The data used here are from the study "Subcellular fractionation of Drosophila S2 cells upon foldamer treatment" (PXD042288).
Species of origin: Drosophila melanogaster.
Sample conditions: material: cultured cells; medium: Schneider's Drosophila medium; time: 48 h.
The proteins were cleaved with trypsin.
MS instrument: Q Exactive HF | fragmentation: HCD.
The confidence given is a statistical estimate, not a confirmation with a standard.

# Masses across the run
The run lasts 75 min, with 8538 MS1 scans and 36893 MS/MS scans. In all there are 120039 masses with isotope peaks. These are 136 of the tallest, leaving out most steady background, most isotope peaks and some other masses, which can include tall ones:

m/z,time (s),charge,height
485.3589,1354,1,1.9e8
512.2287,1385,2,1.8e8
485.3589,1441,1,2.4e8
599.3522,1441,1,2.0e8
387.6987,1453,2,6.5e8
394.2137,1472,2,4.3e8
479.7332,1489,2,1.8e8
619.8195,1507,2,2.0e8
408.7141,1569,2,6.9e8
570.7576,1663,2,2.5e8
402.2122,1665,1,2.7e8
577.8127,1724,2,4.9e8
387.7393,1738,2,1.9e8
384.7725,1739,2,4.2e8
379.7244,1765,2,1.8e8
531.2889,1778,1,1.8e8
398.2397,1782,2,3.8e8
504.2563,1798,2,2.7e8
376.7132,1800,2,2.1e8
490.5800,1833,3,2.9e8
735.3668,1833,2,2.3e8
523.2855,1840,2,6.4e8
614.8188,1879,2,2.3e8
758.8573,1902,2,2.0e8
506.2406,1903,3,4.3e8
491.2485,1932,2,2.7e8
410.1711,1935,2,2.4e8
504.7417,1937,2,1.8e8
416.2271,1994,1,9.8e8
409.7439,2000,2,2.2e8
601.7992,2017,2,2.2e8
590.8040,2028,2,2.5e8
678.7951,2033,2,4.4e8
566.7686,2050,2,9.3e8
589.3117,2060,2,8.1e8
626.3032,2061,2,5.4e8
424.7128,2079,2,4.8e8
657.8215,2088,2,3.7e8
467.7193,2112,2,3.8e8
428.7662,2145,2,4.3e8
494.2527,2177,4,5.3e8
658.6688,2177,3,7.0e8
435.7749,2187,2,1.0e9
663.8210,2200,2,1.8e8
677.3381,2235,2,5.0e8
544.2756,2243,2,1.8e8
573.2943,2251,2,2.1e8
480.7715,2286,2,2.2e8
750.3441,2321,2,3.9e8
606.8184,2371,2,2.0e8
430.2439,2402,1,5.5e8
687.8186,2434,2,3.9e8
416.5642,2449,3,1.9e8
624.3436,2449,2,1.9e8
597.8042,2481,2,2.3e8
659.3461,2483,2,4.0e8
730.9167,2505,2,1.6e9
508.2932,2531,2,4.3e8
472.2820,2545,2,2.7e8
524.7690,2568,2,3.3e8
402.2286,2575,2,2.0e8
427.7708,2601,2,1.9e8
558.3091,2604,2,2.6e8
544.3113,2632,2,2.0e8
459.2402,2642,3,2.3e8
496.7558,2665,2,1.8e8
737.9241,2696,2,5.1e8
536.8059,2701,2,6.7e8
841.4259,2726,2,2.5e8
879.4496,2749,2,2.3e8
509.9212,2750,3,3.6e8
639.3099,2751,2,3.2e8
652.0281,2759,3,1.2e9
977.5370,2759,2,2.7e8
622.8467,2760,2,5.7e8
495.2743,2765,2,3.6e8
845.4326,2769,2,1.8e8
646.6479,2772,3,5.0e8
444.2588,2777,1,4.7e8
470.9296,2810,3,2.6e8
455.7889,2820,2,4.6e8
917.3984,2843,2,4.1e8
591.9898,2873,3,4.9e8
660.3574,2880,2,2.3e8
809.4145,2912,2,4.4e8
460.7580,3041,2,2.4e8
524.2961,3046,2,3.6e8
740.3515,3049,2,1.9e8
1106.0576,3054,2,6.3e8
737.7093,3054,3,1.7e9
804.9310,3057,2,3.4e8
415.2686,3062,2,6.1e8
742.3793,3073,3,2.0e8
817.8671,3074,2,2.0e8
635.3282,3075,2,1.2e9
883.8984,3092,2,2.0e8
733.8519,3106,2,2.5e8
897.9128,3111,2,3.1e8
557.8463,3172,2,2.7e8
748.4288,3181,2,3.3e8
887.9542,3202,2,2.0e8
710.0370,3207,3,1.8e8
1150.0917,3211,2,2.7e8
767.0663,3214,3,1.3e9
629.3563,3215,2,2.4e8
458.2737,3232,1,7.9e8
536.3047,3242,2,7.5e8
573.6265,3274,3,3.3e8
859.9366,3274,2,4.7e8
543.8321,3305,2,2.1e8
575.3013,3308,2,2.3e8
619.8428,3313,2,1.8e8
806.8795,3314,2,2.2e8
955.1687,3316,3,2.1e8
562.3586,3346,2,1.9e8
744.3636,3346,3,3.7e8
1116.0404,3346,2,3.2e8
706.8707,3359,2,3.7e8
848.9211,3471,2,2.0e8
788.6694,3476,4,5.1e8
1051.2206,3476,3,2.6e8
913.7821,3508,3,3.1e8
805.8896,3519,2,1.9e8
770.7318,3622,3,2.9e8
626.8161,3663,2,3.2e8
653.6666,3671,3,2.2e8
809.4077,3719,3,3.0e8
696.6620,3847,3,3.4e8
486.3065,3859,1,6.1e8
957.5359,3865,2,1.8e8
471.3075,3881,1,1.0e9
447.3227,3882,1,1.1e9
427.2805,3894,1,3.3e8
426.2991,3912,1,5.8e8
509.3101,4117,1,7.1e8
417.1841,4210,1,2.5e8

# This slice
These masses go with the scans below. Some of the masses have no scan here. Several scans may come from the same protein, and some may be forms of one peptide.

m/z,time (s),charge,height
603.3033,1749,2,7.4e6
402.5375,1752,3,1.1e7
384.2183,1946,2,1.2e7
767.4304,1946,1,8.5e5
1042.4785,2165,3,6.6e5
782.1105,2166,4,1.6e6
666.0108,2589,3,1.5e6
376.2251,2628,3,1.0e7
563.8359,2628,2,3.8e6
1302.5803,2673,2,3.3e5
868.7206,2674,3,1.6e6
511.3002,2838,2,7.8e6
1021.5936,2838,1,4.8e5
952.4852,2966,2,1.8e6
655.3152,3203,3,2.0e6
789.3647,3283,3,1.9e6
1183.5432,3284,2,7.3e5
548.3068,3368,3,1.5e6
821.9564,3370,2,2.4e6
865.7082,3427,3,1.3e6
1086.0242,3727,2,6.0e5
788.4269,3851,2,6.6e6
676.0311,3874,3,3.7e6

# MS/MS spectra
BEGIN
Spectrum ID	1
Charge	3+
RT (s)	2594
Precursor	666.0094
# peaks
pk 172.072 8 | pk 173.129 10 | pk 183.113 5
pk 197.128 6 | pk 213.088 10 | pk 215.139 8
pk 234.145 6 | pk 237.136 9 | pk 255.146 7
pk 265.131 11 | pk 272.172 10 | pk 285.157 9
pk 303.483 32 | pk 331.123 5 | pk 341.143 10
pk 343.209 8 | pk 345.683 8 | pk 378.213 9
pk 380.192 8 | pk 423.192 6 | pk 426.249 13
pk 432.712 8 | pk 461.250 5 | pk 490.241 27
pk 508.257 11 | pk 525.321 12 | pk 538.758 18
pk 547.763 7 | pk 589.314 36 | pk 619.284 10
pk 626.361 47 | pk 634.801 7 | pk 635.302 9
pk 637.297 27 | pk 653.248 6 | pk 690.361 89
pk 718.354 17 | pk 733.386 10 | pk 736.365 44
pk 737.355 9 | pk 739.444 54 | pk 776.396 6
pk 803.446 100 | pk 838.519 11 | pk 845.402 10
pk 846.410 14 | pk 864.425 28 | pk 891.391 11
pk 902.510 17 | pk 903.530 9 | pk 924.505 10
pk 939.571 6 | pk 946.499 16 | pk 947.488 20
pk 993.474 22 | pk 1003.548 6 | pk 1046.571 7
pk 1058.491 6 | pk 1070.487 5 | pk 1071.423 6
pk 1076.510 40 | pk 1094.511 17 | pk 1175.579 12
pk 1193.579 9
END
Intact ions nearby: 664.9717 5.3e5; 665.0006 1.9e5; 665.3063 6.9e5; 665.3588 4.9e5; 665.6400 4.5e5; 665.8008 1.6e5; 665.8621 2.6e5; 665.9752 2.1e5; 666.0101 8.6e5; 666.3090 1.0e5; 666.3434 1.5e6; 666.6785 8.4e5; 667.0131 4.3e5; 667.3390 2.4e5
Fragment ions: 272.172 = y2 +PR; 343.209 = y3 +A; 490.241 = y4 +M[Oxidation]; 589.314 = y5 +V; 690.361 = y6 +T; 345.683 = y6++; 803.446 = y7 +I; 902.510 = y8 +V; 1003.548 = y9 +T; 380.192 = b3 +EIH; 508.257 = b4 +Q; 637.297 = b5 +E; 736.365 = b6 +V; 864.425 = b7 +Q; 432.712 = b7++; 993.474 = b8 +E; 1094.511 = b9 +T; 547.763 = b9++; 1193.579 = b10 +V; 255.146 = y2-NH3; 426.249 = y4-CH4SO; 626.361 = y6-CH4SO; 739.444 = y7-CH4SO; 838.519 = y8-CH4SO; 619.284 = b5-H2O; 718.354 = b6-H2O; 846.410 = b7-H2O; 1076.510 = b9-H2O; 538.758 = b9-H2O++; 1175.579 = b10-H2O; 215.139 = a2
Interpretation: EIHQEVQETVITVM[Oxidation]APR (secure, 99%)

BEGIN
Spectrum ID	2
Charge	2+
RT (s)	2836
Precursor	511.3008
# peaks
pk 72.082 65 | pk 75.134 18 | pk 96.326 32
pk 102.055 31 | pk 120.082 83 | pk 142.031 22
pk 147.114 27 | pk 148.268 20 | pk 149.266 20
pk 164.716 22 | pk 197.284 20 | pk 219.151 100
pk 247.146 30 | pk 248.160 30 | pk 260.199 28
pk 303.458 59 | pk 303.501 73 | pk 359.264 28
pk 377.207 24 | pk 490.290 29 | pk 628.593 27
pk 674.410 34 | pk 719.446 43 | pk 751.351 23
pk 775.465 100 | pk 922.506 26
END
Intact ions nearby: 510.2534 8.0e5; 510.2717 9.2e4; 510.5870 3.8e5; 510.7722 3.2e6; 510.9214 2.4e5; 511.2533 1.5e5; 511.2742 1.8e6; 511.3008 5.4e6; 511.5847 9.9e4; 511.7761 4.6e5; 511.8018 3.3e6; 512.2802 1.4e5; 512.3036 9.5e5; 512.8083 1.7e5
Fragment ions: 147.114 = y1 +K; 248.160 = y2 +T; 377.207 = y3 +E; 490.290 = y4 +L; 674.410 = y6 +AL; 775.465 = y7 +T; 247.146 = b2 +VF; 219.151 = a2; 72.082 = Imm-V; 102.055 = Imm-E; 120.082 = Imm-F
Interpretation: VFTALLETK (secure, 99%)

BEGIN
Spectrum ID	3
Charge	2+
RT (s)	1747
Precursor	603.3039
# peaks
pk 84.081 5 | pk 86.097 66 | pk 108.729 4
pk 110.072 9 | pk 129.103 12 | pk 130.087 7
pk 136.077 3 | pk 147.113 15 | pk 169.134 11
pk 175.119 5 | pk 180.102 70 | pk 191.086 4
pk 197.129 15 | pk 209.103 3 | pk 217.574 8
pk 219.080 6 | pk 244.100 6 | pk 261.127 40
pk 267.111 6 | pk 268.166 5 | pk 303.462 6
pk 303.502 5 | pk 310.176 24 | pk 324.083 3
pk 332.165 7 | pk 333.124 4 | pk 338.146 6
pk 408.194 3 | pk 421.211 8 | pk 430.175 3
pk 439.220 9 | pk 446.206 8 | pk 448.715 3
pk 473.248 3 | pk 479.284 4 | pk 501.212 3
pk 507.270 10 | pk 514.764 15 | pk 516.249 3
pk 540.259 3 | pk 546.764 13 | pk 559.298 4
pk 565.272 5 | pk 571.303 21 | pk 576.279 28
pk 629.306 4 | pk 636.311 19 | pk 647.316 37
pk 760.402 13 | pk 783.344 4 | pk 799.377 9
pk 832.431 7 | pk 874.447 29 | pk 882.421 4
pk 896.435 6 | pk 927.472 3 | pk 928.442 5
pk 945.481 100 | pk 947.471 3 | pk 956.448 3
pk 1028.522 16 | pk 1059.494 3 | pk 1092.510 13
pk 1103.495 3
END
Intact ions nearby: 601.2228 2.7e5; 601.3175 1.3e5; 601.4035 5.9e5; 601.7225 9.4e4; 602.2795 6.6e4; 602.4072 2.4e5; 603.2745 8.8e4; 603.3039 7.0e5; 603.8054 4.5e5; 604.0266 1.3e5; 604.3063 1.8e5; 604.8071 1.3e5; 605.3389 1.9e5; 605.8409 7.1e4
Fragment ions: 147.113 = y1 +K; 310.176 = y2 +Y; 439.220 = y3 +E; 576.279 = y4 +H; 647.316 = y5 +A; 760.402 = y6 +I; 874.447 = y7 +N; 945.481 = y8 +A; 473.248 = y8++; 1092.510 = y9 +M[Oxidation]; 546.764 = y9++; 261.127 = b2 +IM[Oxidation]; 332.165 = b3 +A; 446.206 = b4 +N; 559.298 = b5 +I; 896.435 = b8 +AHE; 448.715 = b8++; 1059.494 = b9 +Y; 129.103 = y1-H2O; 130.087 = y1-NH3; 421.211 = y3-H2O; 629.306 = y5-H2O; 927.472 = y8-H2O; 928.442 = y8-NH3; 1028.522 = y9-CH4SO; 514.764 = y9-CH4SO++; 197.129 = b2-CH4SO; 268.166 = b3-CH4SO; 832.431 = b8-CH4SO; 571.303 = p-CH4SO++; 191.086 = int. M[Oxidation]A-CO; 209.103 = int. AH; 219.080 = int. M[Oxidation]A; 267.111 = int. HE; 333.124 = int. M[Oxidation]AN; 338.146 = int. AHE; 430.175 = int. HEY; 501.212 = int. AHEY; 84.081 = Imm-K-NH3; 86.097 = Imm-L/I; 110.072 = Imm-H; 136.077 = Imm-Y
Interpretation: IM[Oxidation]ANIAHEYK (secure, 99%)

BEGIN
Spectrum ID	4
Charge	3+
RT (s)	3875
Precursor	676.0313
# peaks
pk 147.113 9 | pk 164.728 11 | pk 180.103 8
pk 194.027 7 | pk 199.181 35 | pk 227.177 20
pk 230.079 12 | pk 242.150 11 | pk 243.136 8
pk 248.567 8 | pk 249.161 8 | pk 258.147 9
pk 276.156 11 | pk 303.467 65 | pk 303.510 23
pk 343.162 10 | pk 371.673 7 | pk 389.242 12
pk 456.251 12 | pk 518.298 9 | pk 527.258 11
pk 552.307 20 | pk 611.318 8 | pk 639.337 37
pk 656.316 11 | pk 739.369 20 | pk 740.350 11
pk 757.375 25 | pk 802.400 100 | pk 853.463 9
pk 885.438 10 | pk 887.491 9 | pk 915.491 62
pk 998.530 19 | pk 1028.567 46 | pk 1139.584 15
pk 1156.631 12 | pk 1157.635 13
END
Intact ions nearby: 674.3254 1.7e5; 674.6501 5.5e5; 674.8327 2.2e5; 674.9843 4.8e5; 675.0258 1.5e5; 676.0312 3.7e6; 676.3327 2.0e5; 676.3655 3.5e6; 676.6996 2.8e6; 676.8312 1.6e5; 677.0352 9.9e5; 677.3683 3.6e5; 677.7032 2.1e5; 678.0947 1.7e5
Fragment ions: 147.113 = y1 +K; 276.156 = y2 +E; 389.242 = y3 +L; 552.307 = y4 +Y; 639.337 = y5 +S; 802.400 = y6 +Y; 915.491 = y7 +L; 1028.567 = y8 +L; 1156.631 = y9 +Q; 227.177 = b2 +LL; 456.251 = b4 +ND; 656.316 = b6 +AE; 757.375 = b7 +T; 998.530 = b9 +LQ; 258.147 = y2-H2O; 1139.584 = y9-NH3; 739.369 = b7-H2O; 740.350 = b7-NH3; 199.181 = a2; 230.079 = int. ND; 242.150 = int. LQ; 243.136 = int. LE; 343.162 = int. LND; 518.298 = int. QLLY; 1157.635 = y9 M+1
Interpretation: LLNDAETLQLLYSYLEK (secure, 99%)

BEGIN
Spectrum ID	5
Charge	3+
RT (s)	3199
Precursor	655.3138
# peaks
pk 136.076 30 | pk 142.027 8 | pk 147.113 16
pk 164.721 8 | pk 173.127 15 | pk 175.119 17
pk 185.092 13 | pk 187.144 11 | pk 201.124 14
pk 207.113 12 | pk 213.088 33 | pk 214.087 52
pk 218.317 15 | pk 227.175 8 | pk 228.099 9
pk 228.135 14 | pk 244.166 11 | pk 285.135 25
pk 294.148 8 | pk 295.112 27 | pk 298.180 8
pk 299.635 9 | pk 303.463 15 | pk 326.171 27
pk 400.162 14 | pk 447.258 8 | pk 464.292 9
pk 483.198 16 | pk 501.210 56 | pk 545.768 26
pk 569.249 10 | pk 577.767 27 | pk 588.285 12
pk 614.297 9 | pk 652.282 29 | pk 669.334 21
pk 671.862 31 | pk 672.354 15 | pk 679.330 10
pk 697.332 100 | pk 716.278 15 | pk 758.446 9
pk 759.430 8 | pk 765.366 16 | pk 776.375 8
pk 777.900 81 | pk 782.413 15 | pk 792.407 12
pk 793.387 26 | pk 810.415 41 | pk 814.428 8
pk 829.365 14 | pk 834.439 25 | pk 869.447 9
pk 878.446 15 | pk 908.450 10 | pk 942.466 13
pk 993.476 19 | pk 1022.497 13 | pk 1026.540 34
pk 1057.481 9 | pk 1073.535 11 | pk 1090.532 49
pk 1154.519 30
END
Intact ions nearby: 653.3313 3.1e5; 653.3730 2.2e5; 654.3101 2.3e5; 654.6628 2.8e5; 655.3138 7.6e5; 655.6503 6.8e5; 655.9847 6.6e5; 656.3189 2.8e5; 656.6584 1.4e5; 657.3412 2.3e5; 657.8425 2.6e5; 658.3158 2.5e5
Fragment ions: 147.113 = y1 +K; 294.148 = y2 +M[Oxidation]; 716.278 = y5 +MQM[Dioxidation]; 829.365 = y6 +I; 1057.481 = y8 +DL; 1154.519 = y9 +P; 577.767 = y9++; 285.135 = b2 +HF; 400.162 = b3 +D; 501.210 = b4 +T; 299.635 = b5++ +P; 697.332 = b6 +V; 810.415 = b7 +I; 1022.497 = b9 +PD; 652.282 = y5-CH4SO; 765.366 = y6-CH4SO; 878.446 = y7-CH4SO; 993.476 = y8-CH4SO; 1090.532 = y9-CH4SO; 545.768 = y9-CH4SO++; 569.249 = y9-NH3++; 483.198 = b4-H2O; 792.407 = b7-H2O; 669.334 = a6; 326.171 = int. IPD
Interpretation: HFDTPVIPDLIMQM[Dioxidation]M[Oxidation]K (uncertain, 45%); alternatively HFDTPVIPDLIM[Oxidation]QM[Dioxidation]MK (outside chance, 25%); alternatively HFDTPVIPDLIM[Oxidation]QMM[Dioxidation]K (outside chance, 20%)
The fragments leave the site open.

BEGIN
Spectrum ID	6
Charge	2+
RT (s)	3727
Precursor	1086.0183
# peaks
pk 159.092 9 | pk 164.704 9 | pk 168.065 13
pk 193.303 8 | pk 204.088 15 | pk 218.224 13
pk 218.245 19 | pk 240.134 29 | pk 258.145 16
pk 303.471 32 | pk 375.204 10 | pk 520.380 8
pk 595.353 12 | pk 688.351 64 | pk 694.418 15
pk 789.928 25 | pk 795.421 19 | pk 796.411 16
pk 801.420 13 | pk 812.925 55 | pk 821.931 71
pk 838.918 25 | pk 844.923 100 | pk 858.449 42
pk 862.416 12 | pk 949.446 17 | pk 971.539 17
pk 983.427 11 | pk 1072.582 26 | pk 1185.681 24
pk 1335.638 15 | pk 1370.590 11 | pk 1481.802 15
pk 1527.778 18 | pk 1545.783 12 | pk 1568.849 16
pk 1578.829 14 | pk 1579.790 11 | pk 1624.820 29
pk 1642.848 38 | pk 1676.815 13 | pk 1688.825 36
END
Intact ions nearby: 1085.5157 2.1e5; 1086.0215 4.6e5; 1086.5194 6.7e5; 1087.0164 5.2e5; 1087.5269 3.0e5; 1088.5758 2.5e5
Fragment ions: 688.351 = y6; 801.420 = y7 +L; 858.449 = y8 +G; 971.539 = y9 +L; 1072.582 = y10 +T; 1185.681 = y11 +L; 1370.590 = b12; 258.145 = y2-H2O
Interpretation: YANM[+15.9949]SC[+58.0055]EILTLGLPSLDEK (probable, 90%)

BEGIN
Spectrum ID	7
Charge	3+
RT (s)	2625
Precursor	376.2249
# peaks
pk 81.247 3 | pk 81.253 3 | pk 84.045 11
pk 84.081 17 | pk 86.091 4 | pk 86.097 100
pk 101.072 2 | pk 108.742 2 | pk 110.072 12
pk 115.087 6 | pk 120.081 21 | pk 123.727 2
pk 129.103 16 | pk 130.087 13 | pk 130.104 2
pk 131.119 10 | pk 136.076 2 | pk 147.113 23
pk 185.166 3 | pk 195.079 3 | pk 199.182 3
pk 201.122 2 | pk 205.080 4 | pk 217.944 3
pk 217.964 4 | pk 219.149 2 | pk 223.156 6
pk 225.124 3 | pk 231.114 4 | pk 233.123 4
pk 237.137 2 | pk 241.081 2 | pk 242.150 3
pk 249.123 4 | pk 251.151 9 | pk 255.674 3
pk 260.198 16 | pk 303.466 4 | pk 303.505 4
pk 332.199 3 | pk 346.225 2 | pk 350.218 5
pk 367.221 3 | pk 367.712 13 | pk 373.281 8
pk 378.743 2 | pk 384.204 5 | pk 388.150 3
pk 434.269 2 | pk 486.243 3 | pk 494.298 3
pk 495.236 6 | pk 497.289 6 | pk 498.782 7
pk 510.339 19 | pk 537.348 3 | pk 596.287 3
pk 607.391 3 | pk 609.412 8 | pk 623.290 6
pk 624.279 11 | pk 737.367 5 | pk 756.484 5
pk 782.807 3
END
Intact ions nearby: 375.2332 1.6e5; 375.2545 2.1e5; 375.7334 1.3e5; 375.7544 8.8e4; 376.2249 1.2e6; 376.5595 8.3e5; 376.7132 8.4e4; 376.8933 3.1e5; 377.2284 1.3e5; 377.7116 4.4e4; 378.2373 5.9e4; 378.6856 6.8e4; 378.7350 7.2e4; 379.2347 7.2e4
Fragment ions: 147.113 = y1 +K; 260.198 = y2 +L; 373.281 = y3 +I; 510.339 = y4 +H; 255.674 = y4++; 609.412 = y5 +V; 756.484 = y6 +F; 378.743 = y6++; 242.150 = b2 +LQ; 129.103 = y1-H2O; 130.087 = y1-NH3; 498.782 = y8-NH3++; 225.124 = b2-NH3; 737.367 = b6-NH3; 223.156 = int. HI-CO; 237.137 = int. VH; 251.151 = int. HI; 350.218 = int. VHI; 384.204 = int. FVH; 497.289 = int. FVHI; 84.045 = Imm-E-H2O; 84.081 = Imm-K-NH3; 86.097 = Imm-L/I; 101.072 = Imm-Q; 110.072 = Imm-H; 120.081 = Imm-F
Interpretation: LQEFVHILK (secure, 99%)

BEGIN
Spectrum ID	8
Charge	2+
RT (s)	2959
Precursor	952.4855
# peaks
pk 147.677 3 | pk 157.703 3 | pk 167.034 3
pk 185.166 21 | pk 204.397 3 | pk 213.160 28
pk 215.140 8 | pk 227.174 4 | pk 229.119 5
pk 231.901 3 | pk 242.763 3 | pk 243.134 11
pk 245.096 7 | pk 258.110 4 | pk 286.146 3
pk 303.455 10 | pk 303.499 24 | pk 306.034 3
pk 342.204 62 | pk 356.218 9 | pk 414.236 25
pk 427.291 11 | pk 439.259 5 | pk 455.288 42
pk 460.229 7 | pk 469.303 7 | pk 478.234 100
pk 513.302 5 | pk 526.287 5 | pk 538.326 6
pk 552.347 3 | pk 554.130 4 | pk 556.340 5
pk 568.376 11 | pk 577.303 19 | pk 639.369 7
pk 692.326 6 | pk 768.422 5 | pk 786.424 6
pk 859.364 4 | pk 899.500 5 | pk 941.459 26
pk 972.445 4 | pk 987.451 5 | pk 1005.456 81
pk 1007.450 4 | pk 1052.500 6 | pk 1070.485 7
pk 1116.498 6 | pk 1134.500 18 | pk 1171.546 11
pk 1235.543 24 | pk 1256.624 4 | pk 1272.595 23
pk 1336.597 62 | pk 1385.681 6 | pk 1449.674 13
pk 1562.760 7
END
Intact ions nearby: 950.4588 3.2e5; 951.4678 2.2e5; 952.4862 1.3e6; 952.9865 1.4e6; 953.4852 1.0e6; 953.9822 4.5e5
Fragment ions: 478.234 = y4; 577.303 = y5 +V; 692.326 = y6 +D; 1005.456 = y9 +PSE; 1134.500 = y10 +E; 1235.543 = y11 +T; 1336.597 = y12 +T; 1449.674 = y13 +I; 1562.760 = y14 +L; 213.160 = b2 +LV; 342.204 = b3 +E; 455.288 = b4 +L; 568.376 = b5 +I; 899.500 = b8 +TTE; 414.236 = y4-CH4SO; 460.229 = y4-H2O; 513.302 = y5-CH4SO; 941.459 = y9-CH4SO; 987.451 = y9-H2O; 1116.498 = y10-H2O; 1171.546 = y11-CH4SO; 1272.595 = y12-CH4SO; 1385.681 = y13-CH4SO; 185.166 = a2; 427.291 = a4; 215.140 = int. IT; 227.174 = int. LI; 229.119 = int. VE; 243.134 = int. EL; 245.096 = int. PM[Oxidation]; 356.218 = int. ELI
Interpretation: LVELITTEPSEDVPM[Oxidation]SK (secure, 99%)

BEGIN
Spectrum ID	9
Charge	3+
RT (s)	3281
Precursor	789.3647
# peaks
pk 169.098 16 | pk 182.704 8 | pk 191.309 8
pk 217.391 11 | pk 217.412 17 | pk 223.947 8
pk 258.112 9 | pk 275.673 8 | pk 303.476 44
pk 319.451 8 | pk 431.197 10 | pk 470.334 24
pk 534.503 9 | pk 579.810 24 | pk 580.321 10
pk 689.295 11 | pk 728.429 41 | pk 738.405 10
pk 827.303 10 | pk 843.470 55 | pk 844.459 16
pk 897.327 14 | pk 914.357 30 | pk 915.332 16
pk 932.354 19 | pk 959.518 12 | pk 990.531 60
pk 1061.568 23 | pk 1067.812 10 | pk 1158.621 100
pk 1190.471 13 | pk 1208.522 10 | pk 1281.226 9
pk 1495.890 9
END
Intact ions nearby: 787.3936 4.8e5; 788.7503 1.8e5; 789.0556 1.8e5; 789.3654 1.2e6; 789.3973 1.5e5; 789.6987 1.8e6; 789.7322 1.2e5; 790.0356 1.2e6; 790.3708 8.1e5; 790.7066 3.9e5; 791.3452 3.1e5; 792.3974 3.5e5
Fragment ions: 470.334 = y4; 728.429 = y7 +GSN; 843.470 = y8 +D; 990.531 = y9 +F; 1061.568 = y10 +A; 1158.621 = y11 +P; 579.810 = y11++; 932.354 = b8; 827.303 = b7-H2O; 914.357 = b8-H2O; 915.332 = b8-NH3; 1190.471 = b10-H2O; 169.098 = int. PA; 431.197 = int. PAFD
Interpretation: QTEQENDSFEPAFDGSNPILK (probable, 90%)

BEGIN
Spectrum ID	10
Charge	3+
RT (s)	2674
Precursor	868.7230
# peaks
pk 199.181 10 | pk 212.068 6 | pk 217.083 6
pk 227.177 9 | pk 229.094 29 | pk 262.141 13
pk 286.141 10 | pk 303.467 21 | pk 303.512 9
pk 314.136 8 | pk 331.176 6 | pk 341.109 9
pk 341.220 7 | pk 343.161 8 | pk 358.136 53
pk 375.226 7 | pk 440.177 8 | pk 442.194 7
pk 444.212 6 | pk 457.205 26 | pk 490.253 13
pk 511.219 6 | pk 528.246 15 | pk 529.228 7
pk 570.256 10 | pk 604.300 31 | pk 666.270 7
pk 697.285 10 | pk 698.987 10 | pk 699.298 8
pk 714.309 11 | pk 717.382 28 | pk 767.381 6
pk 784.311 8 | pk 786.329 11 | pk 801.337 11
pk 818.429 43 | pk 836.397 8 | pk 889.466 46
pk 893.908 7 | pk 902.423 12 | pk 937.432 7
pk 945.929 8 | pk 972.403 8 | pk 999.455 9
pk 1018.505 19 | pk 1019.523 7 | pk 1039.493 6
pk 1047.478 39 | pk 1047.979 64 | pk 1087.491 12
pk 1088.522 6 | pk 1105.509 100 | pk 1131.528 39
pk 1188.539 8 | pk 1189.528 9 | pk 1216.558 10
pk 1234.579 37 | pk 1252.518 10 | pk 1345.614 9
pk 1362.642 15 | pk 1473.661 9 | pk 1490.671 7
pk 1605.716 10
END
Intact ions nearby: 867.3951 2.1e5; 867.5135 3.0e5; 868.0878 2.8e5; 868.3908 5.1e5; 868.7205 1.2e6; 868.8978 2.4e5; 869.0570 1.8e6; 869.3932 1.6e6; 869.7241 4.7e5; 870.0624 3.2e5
Fragment ions: 262.141 = y2 +DK; 375.226 = y3 +L; 490.253 = y4 +D; 604.300 = y5 +N; 717.382 = y6 +L; 818.429 = y7 +T; 889.466 = y8 +A; 1018.505 = y9 +E; 1234.579 = y11 +ES; 1362.642 = y12 +Q; 1605.716 = y14 +DQ; 902.423 = y16++ +PT; 945.929 = y17++ +S; 1188.539 = y22++; 229.094 = b2 +NN; 358.136 = b3 +E; 457.205 = b4 +V; 528.246 = b5 +A; 714.309 = b7 +GE; 801.337 = b8 +S; 999.455 = b10 +PT; 1088.522 = y10-NH3; 1216.558 = y11-H2O; 1345.614 = y12-NH3; 1473.661 = y13-NH3; 893.908 = y16-NH3++; 937.432 = y17-NH3++; 212.068 = b2-NH3; 341.109 = b3-NH3; 440.177 = b4-NH3; 511.219 = b5-NH3; 697.285 = b7-NH3; 784.311 = b8-NH3; 217.083 = int. ES; 286.141 = int. SPT; 314.136 = int. ESP; 343.161 = int. NEV; 442.194 = int. PTDQ; 444.212 = int. TLND; 570.256 = int. PTDQQ; 699.298 = int. PTDQQE
Interpretation: NNEVAGESPTDQQESEATLNDLDK (secure, 99%)

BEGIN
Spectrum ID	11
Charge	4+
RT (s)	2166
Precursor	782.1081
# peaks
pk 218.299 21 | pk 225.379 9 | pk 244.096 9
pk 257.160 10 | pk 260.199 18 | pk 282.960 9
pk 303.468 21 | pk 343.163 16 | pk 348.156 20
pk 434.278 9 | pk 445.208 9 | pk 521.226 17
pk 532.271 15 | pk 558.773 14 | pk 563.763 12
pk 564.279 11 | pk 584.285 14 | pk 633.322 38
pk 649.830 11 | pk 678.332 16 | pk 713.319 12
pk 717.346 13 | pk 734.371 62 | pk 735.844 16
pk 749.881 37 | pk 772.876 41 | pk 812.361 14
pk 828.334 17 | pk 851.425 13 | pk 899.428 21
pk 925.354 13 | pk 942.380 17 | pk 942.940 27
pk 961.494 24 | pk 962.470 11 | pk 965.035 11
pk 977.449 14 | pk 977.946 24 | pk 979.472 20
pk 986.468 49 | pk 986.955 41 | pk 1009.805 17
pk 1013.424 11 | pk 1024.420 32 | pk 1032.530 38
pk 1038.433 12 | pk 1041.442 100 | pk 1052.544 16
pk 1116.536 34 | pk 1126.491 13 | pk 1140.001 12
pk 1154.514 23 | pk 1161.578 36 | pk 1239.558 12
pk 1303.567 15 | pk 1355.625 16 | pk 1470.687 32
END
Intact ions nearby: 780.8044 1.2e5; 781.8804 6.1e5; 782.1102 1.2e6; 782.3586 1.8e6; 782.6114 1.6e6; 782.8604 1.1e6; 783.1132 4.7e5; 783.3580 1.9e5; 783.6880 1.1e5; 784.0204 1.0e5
Fragment ions: 532.271 = y4; 633.322 = y5 +T; 734.371 = y6 +T; 961.494 = y8 +NI; 1032.530 = y9 +A; 1161.578 = y10 +E; 649.830 = y11++ +H; 678.332 = y12++ +G; 1470.687 = y13 +D; 735.844 = y13++; 899.428 = y16++ +NNV; 942.940 = y17++ +S; 986.468 = y18++ +S; 343.163 = b3 +VNE; 812.361 = b7; 1041.442 = b9 +ND; 521.226 = b9++; 1154.514 = b10 +I; 1140.001 = b21++; 257.160 = y2-H2O; 717.346 = y6-NH3; 977.449 = y18-H2O++; 977.946 = y18-NH3++; 1024.420 = b9-NH3; 1038.433 = b19-H2O++
Interpretation: VNEFNHANDISSNNVDGHEANITTEQQK (secure, 99%)
Another precursor seems to contribute: EAFVHQSVM[Oxidation]EELK/2 at m/z 781.88, with 260.199 = y2; 348.156 = b3; 584.285 = b5; 851.425 = y7; 1116.536 = y9; 1303.567 = b11

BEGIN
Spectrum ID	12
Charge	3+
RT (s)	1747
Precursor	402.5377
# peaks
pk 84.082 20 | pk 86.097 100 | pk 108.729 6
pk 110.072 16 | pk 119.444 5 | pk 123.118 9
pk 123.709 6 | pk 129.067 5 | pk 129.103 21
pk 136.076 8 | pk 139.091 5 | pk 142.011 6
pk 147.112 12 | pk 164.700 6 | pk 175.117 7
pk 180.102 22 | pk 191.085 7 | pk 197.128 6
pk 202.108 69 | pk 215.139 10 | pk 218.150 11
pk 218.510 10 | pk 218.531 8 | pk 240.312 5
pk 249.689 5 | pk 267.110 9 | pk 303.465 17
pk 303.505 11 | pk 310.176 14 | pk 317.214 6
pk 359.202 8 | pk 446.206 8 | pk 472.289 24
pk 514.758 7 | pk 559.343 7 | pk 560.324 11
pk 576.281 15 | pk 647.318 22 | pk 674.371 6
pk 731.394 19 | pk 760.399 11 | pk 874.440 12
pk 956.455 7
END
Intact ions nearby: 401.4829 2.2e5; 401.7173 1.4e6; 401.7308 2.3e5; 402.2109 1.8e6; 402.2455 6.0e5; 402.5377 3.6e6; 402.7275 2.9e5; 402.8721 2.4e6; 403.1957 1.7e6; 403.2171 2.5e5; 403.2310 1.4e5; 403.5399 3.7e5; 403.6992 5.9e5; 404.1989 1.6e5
The same neutral mass as scan 3, in a different charge state and at about the same time. Recurring here: that scan's b4, y1, y2, y4, y5, y6 and y7.
Fragment ions: 147.112 = y1 +K; 310.176 = y2 +Y; 576.281 = y4 +HE; 647.318 = y5 +A; 760.399 = y6 +I; 874.440 = y7 +N; 446.206 = b4; 129.103 = y1-H2O; 197.128 = b2-CH4SO; 84.082 = Imm-K-NH3; 86.097 = Imm-L/I; 110.072 = Imm-H; 136.076 = Imm-Y
Interpretation: IM[Oxidation]ANIAHEYK (secure, 99%)

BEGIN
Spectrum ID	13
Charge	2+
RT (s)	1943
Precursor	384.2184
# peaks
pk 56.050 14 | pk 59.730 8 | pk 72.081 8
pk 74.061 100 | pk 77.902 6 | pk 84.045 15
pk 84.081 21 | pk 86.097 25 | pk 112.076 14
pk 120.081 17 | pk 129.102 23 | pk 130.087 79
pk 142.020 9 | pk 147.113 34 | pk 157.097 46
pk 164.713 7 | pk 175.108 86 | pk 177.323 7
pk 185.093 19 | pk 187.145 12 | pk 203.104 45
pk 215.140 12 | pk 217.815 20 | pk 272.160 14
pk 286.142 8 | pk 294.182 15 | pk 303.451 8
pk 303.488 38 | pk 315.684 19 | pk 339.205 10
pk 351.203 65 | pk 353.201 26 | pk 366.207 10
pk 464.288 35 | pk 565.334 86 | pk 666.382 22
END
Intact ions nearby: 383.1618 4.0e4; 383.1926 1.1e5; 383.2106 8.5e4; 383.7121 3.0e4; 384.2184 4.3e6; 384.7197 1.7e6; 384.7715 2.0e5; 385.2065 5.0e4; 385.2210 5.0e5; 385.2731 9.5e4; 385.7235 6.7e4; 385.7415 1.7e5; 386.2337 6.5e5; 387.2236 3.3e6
Fragment ions: 147.113 = y1 +K; 294.182 = y2 +F; 351.203 = y3 +G; 464.288 = y4 +L; 565.334 = y5 +T; 666.382 = y6 +T; 203.104 = b2 +TT; 129.102 = y1-H2O; 130.087 = y1-NH3; 185.093 = b2-H2O; 286.142 = b3-H2O; 74.061 = a1; 175.108 = a2; 187.145 = int. TL-CO; 215.140 = int. TL; 272.160 = int. TLG; 84.081 = Imm-K-NH3; 86.097 = Imm-L/I; 120.081 = Imm-F
Interpretation: TTTLGFK (secure, 99%)

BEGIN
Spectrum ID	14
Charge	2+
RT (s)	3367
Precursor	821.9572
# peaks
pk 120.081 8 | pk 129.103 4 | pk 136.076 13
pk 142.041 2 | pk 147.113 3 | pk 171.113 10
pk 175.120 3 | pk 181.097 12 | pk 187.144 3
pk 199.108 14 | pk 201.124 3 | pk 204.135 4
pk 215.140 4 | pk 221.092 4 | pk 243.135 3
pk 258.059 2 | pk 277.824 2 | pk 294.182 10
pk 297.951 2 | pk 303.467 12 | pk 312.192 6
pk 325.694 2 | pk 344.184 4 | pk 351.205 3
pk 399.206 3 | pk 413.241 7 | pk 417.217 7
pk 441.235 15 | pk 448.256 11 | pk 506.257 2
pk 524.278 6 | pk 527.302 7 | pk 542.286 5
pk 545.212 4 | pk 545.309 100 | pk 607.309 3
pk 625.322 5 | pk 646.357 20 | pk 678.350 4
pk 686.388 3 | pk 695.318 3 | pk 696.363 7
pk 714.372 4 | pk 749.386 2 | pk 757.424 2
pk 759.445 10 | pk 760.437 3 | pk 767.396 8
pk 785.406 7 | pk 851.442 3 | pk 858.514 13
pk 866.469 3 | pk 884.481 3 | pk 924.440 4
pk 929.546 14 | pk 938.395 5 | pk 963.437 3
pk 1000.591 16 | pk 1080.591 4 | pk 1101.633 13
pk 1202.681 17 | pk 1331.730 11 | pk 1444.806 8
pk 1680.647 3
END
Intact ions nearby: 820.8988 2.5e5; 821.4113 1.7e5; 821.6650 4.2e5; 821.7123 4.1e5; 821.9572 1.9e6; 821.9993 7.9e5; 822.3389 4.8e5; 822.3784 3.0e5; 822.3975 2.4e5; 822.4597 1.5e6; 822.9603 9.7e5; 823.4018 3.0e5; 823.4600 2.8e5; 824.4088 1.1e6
Fragment ions: 147.113 = y1 +K; 204.135 = y2 +G; 351.205 = y3 +F; 448.256 = y4 +P; 545.309 = y5 +P; 646.357 = y6 +T; 759.445 = y7 +L; 858.514 = y8 +V; 929.546 = y9 +A; 1000.591 = y10 +A; 1101.633 = y11 +T; 1202.681 = y12 +T; 1331.730 = y13 +E; 1444.806 = y14 +L; 199.108 = b2 +PT; 312.192 = b3 +L; 441.235 = b4 +E; 542.286 = b5 +T; 714.372 = b7 +TA; 785.406 = b8 +A; 884.481 = b9 +V; 129.103 = y1-H2O; 181.097 = b2-H2O; 294.182 = b3-H2O; 524.278 = b5-H2O; 625.322 = b6-H2O; 696.363 = b7-H2O; 767.396 = b8-H2O; 866.469 = b9-H2O; 1080.591 = b11-H2O; 171.113 = a2; 413.241 = a4; 187.144 = int. TL-CO; 215.140 = int. TL; 243.135 = int. LE; 344.184 = int. TLE; 399.206 = int. PPFG; 120.081 = Imm-F
Interpretation: PTLETTAAVLTPPFGK (secure, 99%)

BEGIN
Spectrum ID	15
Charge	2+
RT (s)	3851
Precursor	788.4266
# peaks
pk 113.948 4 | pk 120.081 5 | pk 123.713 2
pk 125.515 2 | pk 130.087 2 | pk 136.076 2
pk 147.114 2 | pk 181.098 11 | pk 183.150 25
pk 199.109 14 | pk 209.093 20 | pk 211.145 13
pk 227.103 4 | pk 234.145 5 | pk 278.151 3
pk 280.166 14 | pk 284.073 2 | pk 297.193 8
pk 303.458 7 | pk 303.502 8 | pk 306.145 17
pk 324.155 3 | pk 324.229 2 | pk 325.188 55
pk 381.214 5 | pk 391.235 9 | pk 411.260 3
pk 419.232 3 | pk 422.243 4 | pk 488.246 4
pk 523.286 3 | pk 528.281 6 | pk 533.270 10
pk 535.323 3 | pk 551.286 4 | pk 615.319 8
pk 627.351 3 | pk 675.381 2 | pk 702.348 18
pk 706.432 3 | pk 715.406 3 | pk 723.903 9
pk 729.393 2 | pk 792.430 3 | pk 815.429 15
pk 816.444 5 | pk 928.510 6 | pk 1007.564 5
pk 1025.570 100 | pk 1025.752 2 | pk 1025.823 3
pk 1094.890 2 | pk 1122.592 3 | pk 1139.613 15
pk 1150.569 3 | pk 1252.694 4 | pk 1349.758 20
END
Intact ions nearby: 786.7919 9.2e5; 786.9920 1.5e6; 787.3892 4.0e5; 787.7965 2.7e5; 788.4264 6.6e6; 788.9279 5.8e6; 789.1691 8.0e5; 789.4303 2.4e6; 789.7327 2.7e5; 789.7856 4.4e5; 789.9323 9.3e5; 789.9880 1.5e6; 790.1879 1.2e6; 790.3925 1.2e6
Fragment ions: 147.114 = y1 +K; 234.145 = y2 +S; 381.214 = y3 +F; 528.281 = y4 +F; 615.319 = y5 +S; 702.348 = y6 +S; 815.429 = y7 +L; 928.510 = y8 +L; 1025.570 = y9 +P; 1139.613 = y10 +N; 1252.694 = y11 +L; 1349.758 = y12 +P; 675.381 = y12++; 723.903 = y13++ +P; 227.103 = b2 +EP; 324.155 = b3 +P; 551.286 = b5 +LN; 130.087 = y1-NH3; 1007.564 = y9-H2O; 1122.592 = y10-NH3; 209.093 = b2-H2O; 306.145 = b3-H2O; 419.232 = b4-H2O; 533.270 = b5-H2O; 199.109 = a2; 523.286 = a5; 183.150 = int. PL-CO; 211.145 = int. PL; 324.229 = int. PLL; 325.188 = int. PLN; 411.260 = int. PLLS; 422.243 = int. PPLN; 535.323 = int. PLNPL; 120.081 = Imm-F
Interpretation: EPPLNPLLSSFFSK (secure, 99%)

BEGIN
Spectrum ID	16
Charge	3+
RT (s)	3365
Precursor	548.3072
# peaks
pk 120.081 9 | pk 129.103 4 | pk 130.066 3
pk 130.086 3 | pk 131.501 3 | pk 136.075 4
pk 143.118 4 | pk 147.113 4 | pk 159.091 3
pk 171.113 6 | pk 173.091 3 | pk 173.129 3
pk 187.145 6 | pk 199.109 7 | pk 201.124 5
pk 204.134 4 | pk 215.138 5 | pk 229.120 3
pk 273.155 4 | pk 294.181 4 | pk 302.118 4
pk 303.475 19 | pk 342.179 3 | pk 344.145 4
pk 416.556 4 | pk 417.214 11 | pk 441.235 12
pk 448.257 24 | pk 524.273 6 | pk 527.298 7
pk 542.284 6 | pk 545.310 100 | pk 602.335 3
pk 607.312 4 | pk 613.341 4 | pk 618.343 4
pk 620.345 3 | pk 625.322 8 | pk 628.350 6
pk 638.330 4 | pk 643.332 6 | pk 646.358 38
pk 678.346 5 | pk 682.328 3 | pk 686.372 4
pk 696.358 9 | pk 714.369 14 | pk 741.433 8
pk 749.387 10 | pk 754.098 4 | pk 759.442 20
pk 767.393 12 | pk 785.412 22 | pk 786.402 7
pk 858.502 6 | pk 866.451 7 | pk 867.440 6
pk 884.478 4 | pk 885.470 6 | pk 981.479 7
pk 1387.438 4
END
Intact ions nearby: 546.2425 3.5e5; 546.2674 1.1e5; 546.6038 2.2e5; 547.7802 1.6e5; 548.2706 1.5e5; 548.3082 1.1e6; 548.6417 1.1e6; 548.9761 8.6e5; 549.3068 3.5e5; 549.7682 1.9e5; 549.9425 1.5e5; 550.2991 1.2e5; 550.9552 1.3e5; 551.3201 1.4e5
Same neutral mass as scan 14, at another charge and at about the same time. Recurring here: that scan's b8, b9, y1, y2, y4, y5, y6 and y7.
Fragment ions: 147.113 = y1 +K; 204.134 = y2 +G; 448.257 = y4 +PF; 545.310 = y5 +P; 273.155 = y5++; 646.358 = y6 +T; 759.442 = y7 +L; 199.109 = b2 +PT; 441.235 = b4 +LE; 542.284 = b5 +T; 643.332 = b6 +T; 714.369 = b7 +A; 785.412 = b8 +A; 884.478 = b9 +V; 129.103 = y1-H2O; 130.086 = y1-NH3; 628.350 = y6-H2O; 741.433 = y7-H2O; 294.181 = b3-H2O; 524.273 = b5-H2O; 625.322 = b6-H2O; 696.358 = b7-H2O; 767.393 = b8-H2O; 171.113 = a2; 686.372 = a7; 173.091 = int. TA; 187.145 = int. TL-CO; 215.138 = int. TL; 120.081 = Imm-F
Interpretation: PTLETTAAVLTPPFGK (secure, 99%)

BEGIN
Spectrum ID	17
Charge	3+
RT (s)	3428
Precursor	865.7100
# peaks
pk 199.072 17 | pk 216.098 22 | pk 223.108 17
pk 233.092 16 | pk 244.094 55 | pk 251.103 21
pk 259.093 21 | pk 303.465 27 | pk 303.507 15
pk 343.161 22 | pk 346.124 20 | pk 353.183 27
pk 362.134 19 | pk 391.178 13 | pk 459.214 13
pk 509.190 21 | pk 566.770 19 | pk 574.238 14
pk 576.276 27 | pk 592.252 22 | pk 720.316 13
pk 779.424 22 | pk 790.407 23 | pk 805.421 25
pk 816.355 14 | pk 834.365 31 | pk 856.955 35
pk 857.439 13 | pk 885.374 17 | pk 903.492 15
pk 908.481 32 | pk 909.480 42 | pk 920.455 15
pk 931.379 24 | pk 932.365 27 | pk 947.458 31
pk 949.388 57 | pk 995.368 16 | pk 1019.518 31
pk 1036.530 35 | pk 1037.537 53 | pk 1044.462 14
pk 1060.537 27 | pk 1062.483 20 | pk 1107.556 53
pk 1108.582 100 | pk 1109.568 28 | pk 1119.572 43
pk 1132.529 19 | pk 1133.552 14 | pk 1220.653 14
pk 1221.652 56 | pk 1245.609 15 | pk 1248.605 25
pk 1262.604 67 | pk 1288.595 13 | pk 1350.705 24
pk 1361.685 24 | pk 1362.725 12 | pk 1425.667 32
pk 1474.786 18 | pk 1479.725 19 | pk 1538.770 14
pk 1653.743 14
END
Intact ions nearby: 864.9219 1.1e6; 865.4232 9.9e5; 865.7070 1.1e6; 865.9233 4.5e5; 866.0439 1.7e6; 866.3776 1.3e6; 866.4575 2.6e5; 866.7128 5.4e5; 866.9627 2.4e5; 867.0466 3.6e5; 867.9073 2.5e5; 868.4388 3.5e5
Fragment ions: -
Interpretation: not identified

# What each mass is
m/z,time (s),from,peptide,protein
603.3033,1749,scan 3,IM[Oxidation]ANIAHEYK,Prosbeta5
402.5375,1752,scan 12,IM[Oxidation]ANIAHEYK,Prosbeta5
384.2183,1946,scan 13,TTTLGFK,Prosbeta5
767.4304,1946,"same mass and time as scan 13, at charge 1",TTTLGFK,Prosbeta5
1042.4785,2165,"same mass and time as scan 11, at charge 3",VNEFNHANDISSNNVDGHEANITTEQQK,fmt
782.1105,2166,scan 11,VNEFNHANDISSNNVDGHEANITTEQQK,fmt
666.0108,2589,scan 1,EIHQEVQETVITVM[Oxidation]APR,fmt
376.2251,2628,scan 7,LQEFVHILK,fmt
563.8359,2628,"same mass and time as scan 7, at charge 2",LQEFVHILK,fmt
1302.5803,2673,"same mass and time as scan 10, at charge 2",NNEVAGESPTDQQESEATLNDLDK,fmt
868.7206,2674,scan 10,NNEVAGESPTDQQESEATLNDLDK,fmt
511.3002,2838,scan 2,VFTALLETK,fmt
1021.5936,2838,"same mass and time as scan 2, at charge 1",VFTALLETK,fmt
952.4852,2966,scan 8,LVELITTEPSEDVPM[Oxidation]SK,fmt
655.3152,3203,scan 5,HFDTPVIPDLIMQM[Dioxidation]M[Oxidation]K (site uncertain),fmt
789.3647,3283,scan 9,QTEQENDSFEPAFDGSNPILK,fmt
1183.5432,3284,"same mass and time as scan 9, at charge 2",QTEQENDSFEPAFDGSNPILK,fmt
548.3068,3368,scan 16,PTLETTAAVLTPPFGK,fmt
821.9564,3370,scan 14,PTLETTAAVLTPPFGK,fmt
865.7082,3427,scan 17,no label,-
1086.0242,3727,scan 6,YANM[+15.9949]SC[+58.0055]EILTLGLPSLDEK,fmt
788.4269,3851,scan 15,EPPLNPLLSSFFSK,fmt
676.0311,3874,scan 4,LLNDAETLQLLYSYLEK,fmt

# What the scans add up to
- Scans 1, 2, 4, 5, 6, 7, 8, 9, 10, 11, 14, 15 and 16: 12 peptides of SD02803p (fmt, Q95R81). These scans cover residues 57-73, 77-126, 167-182, 238-258, 317-342, 348-363, 371-379, 538-561 and 943-970 of its 987 residues.
- Scans 3, 12 and 13: 2 peptides of Proteasome subunit beta (Prosbeta5, Q9NHX7). These scans cover residues 74-80 and 155-164 of its 282 residues.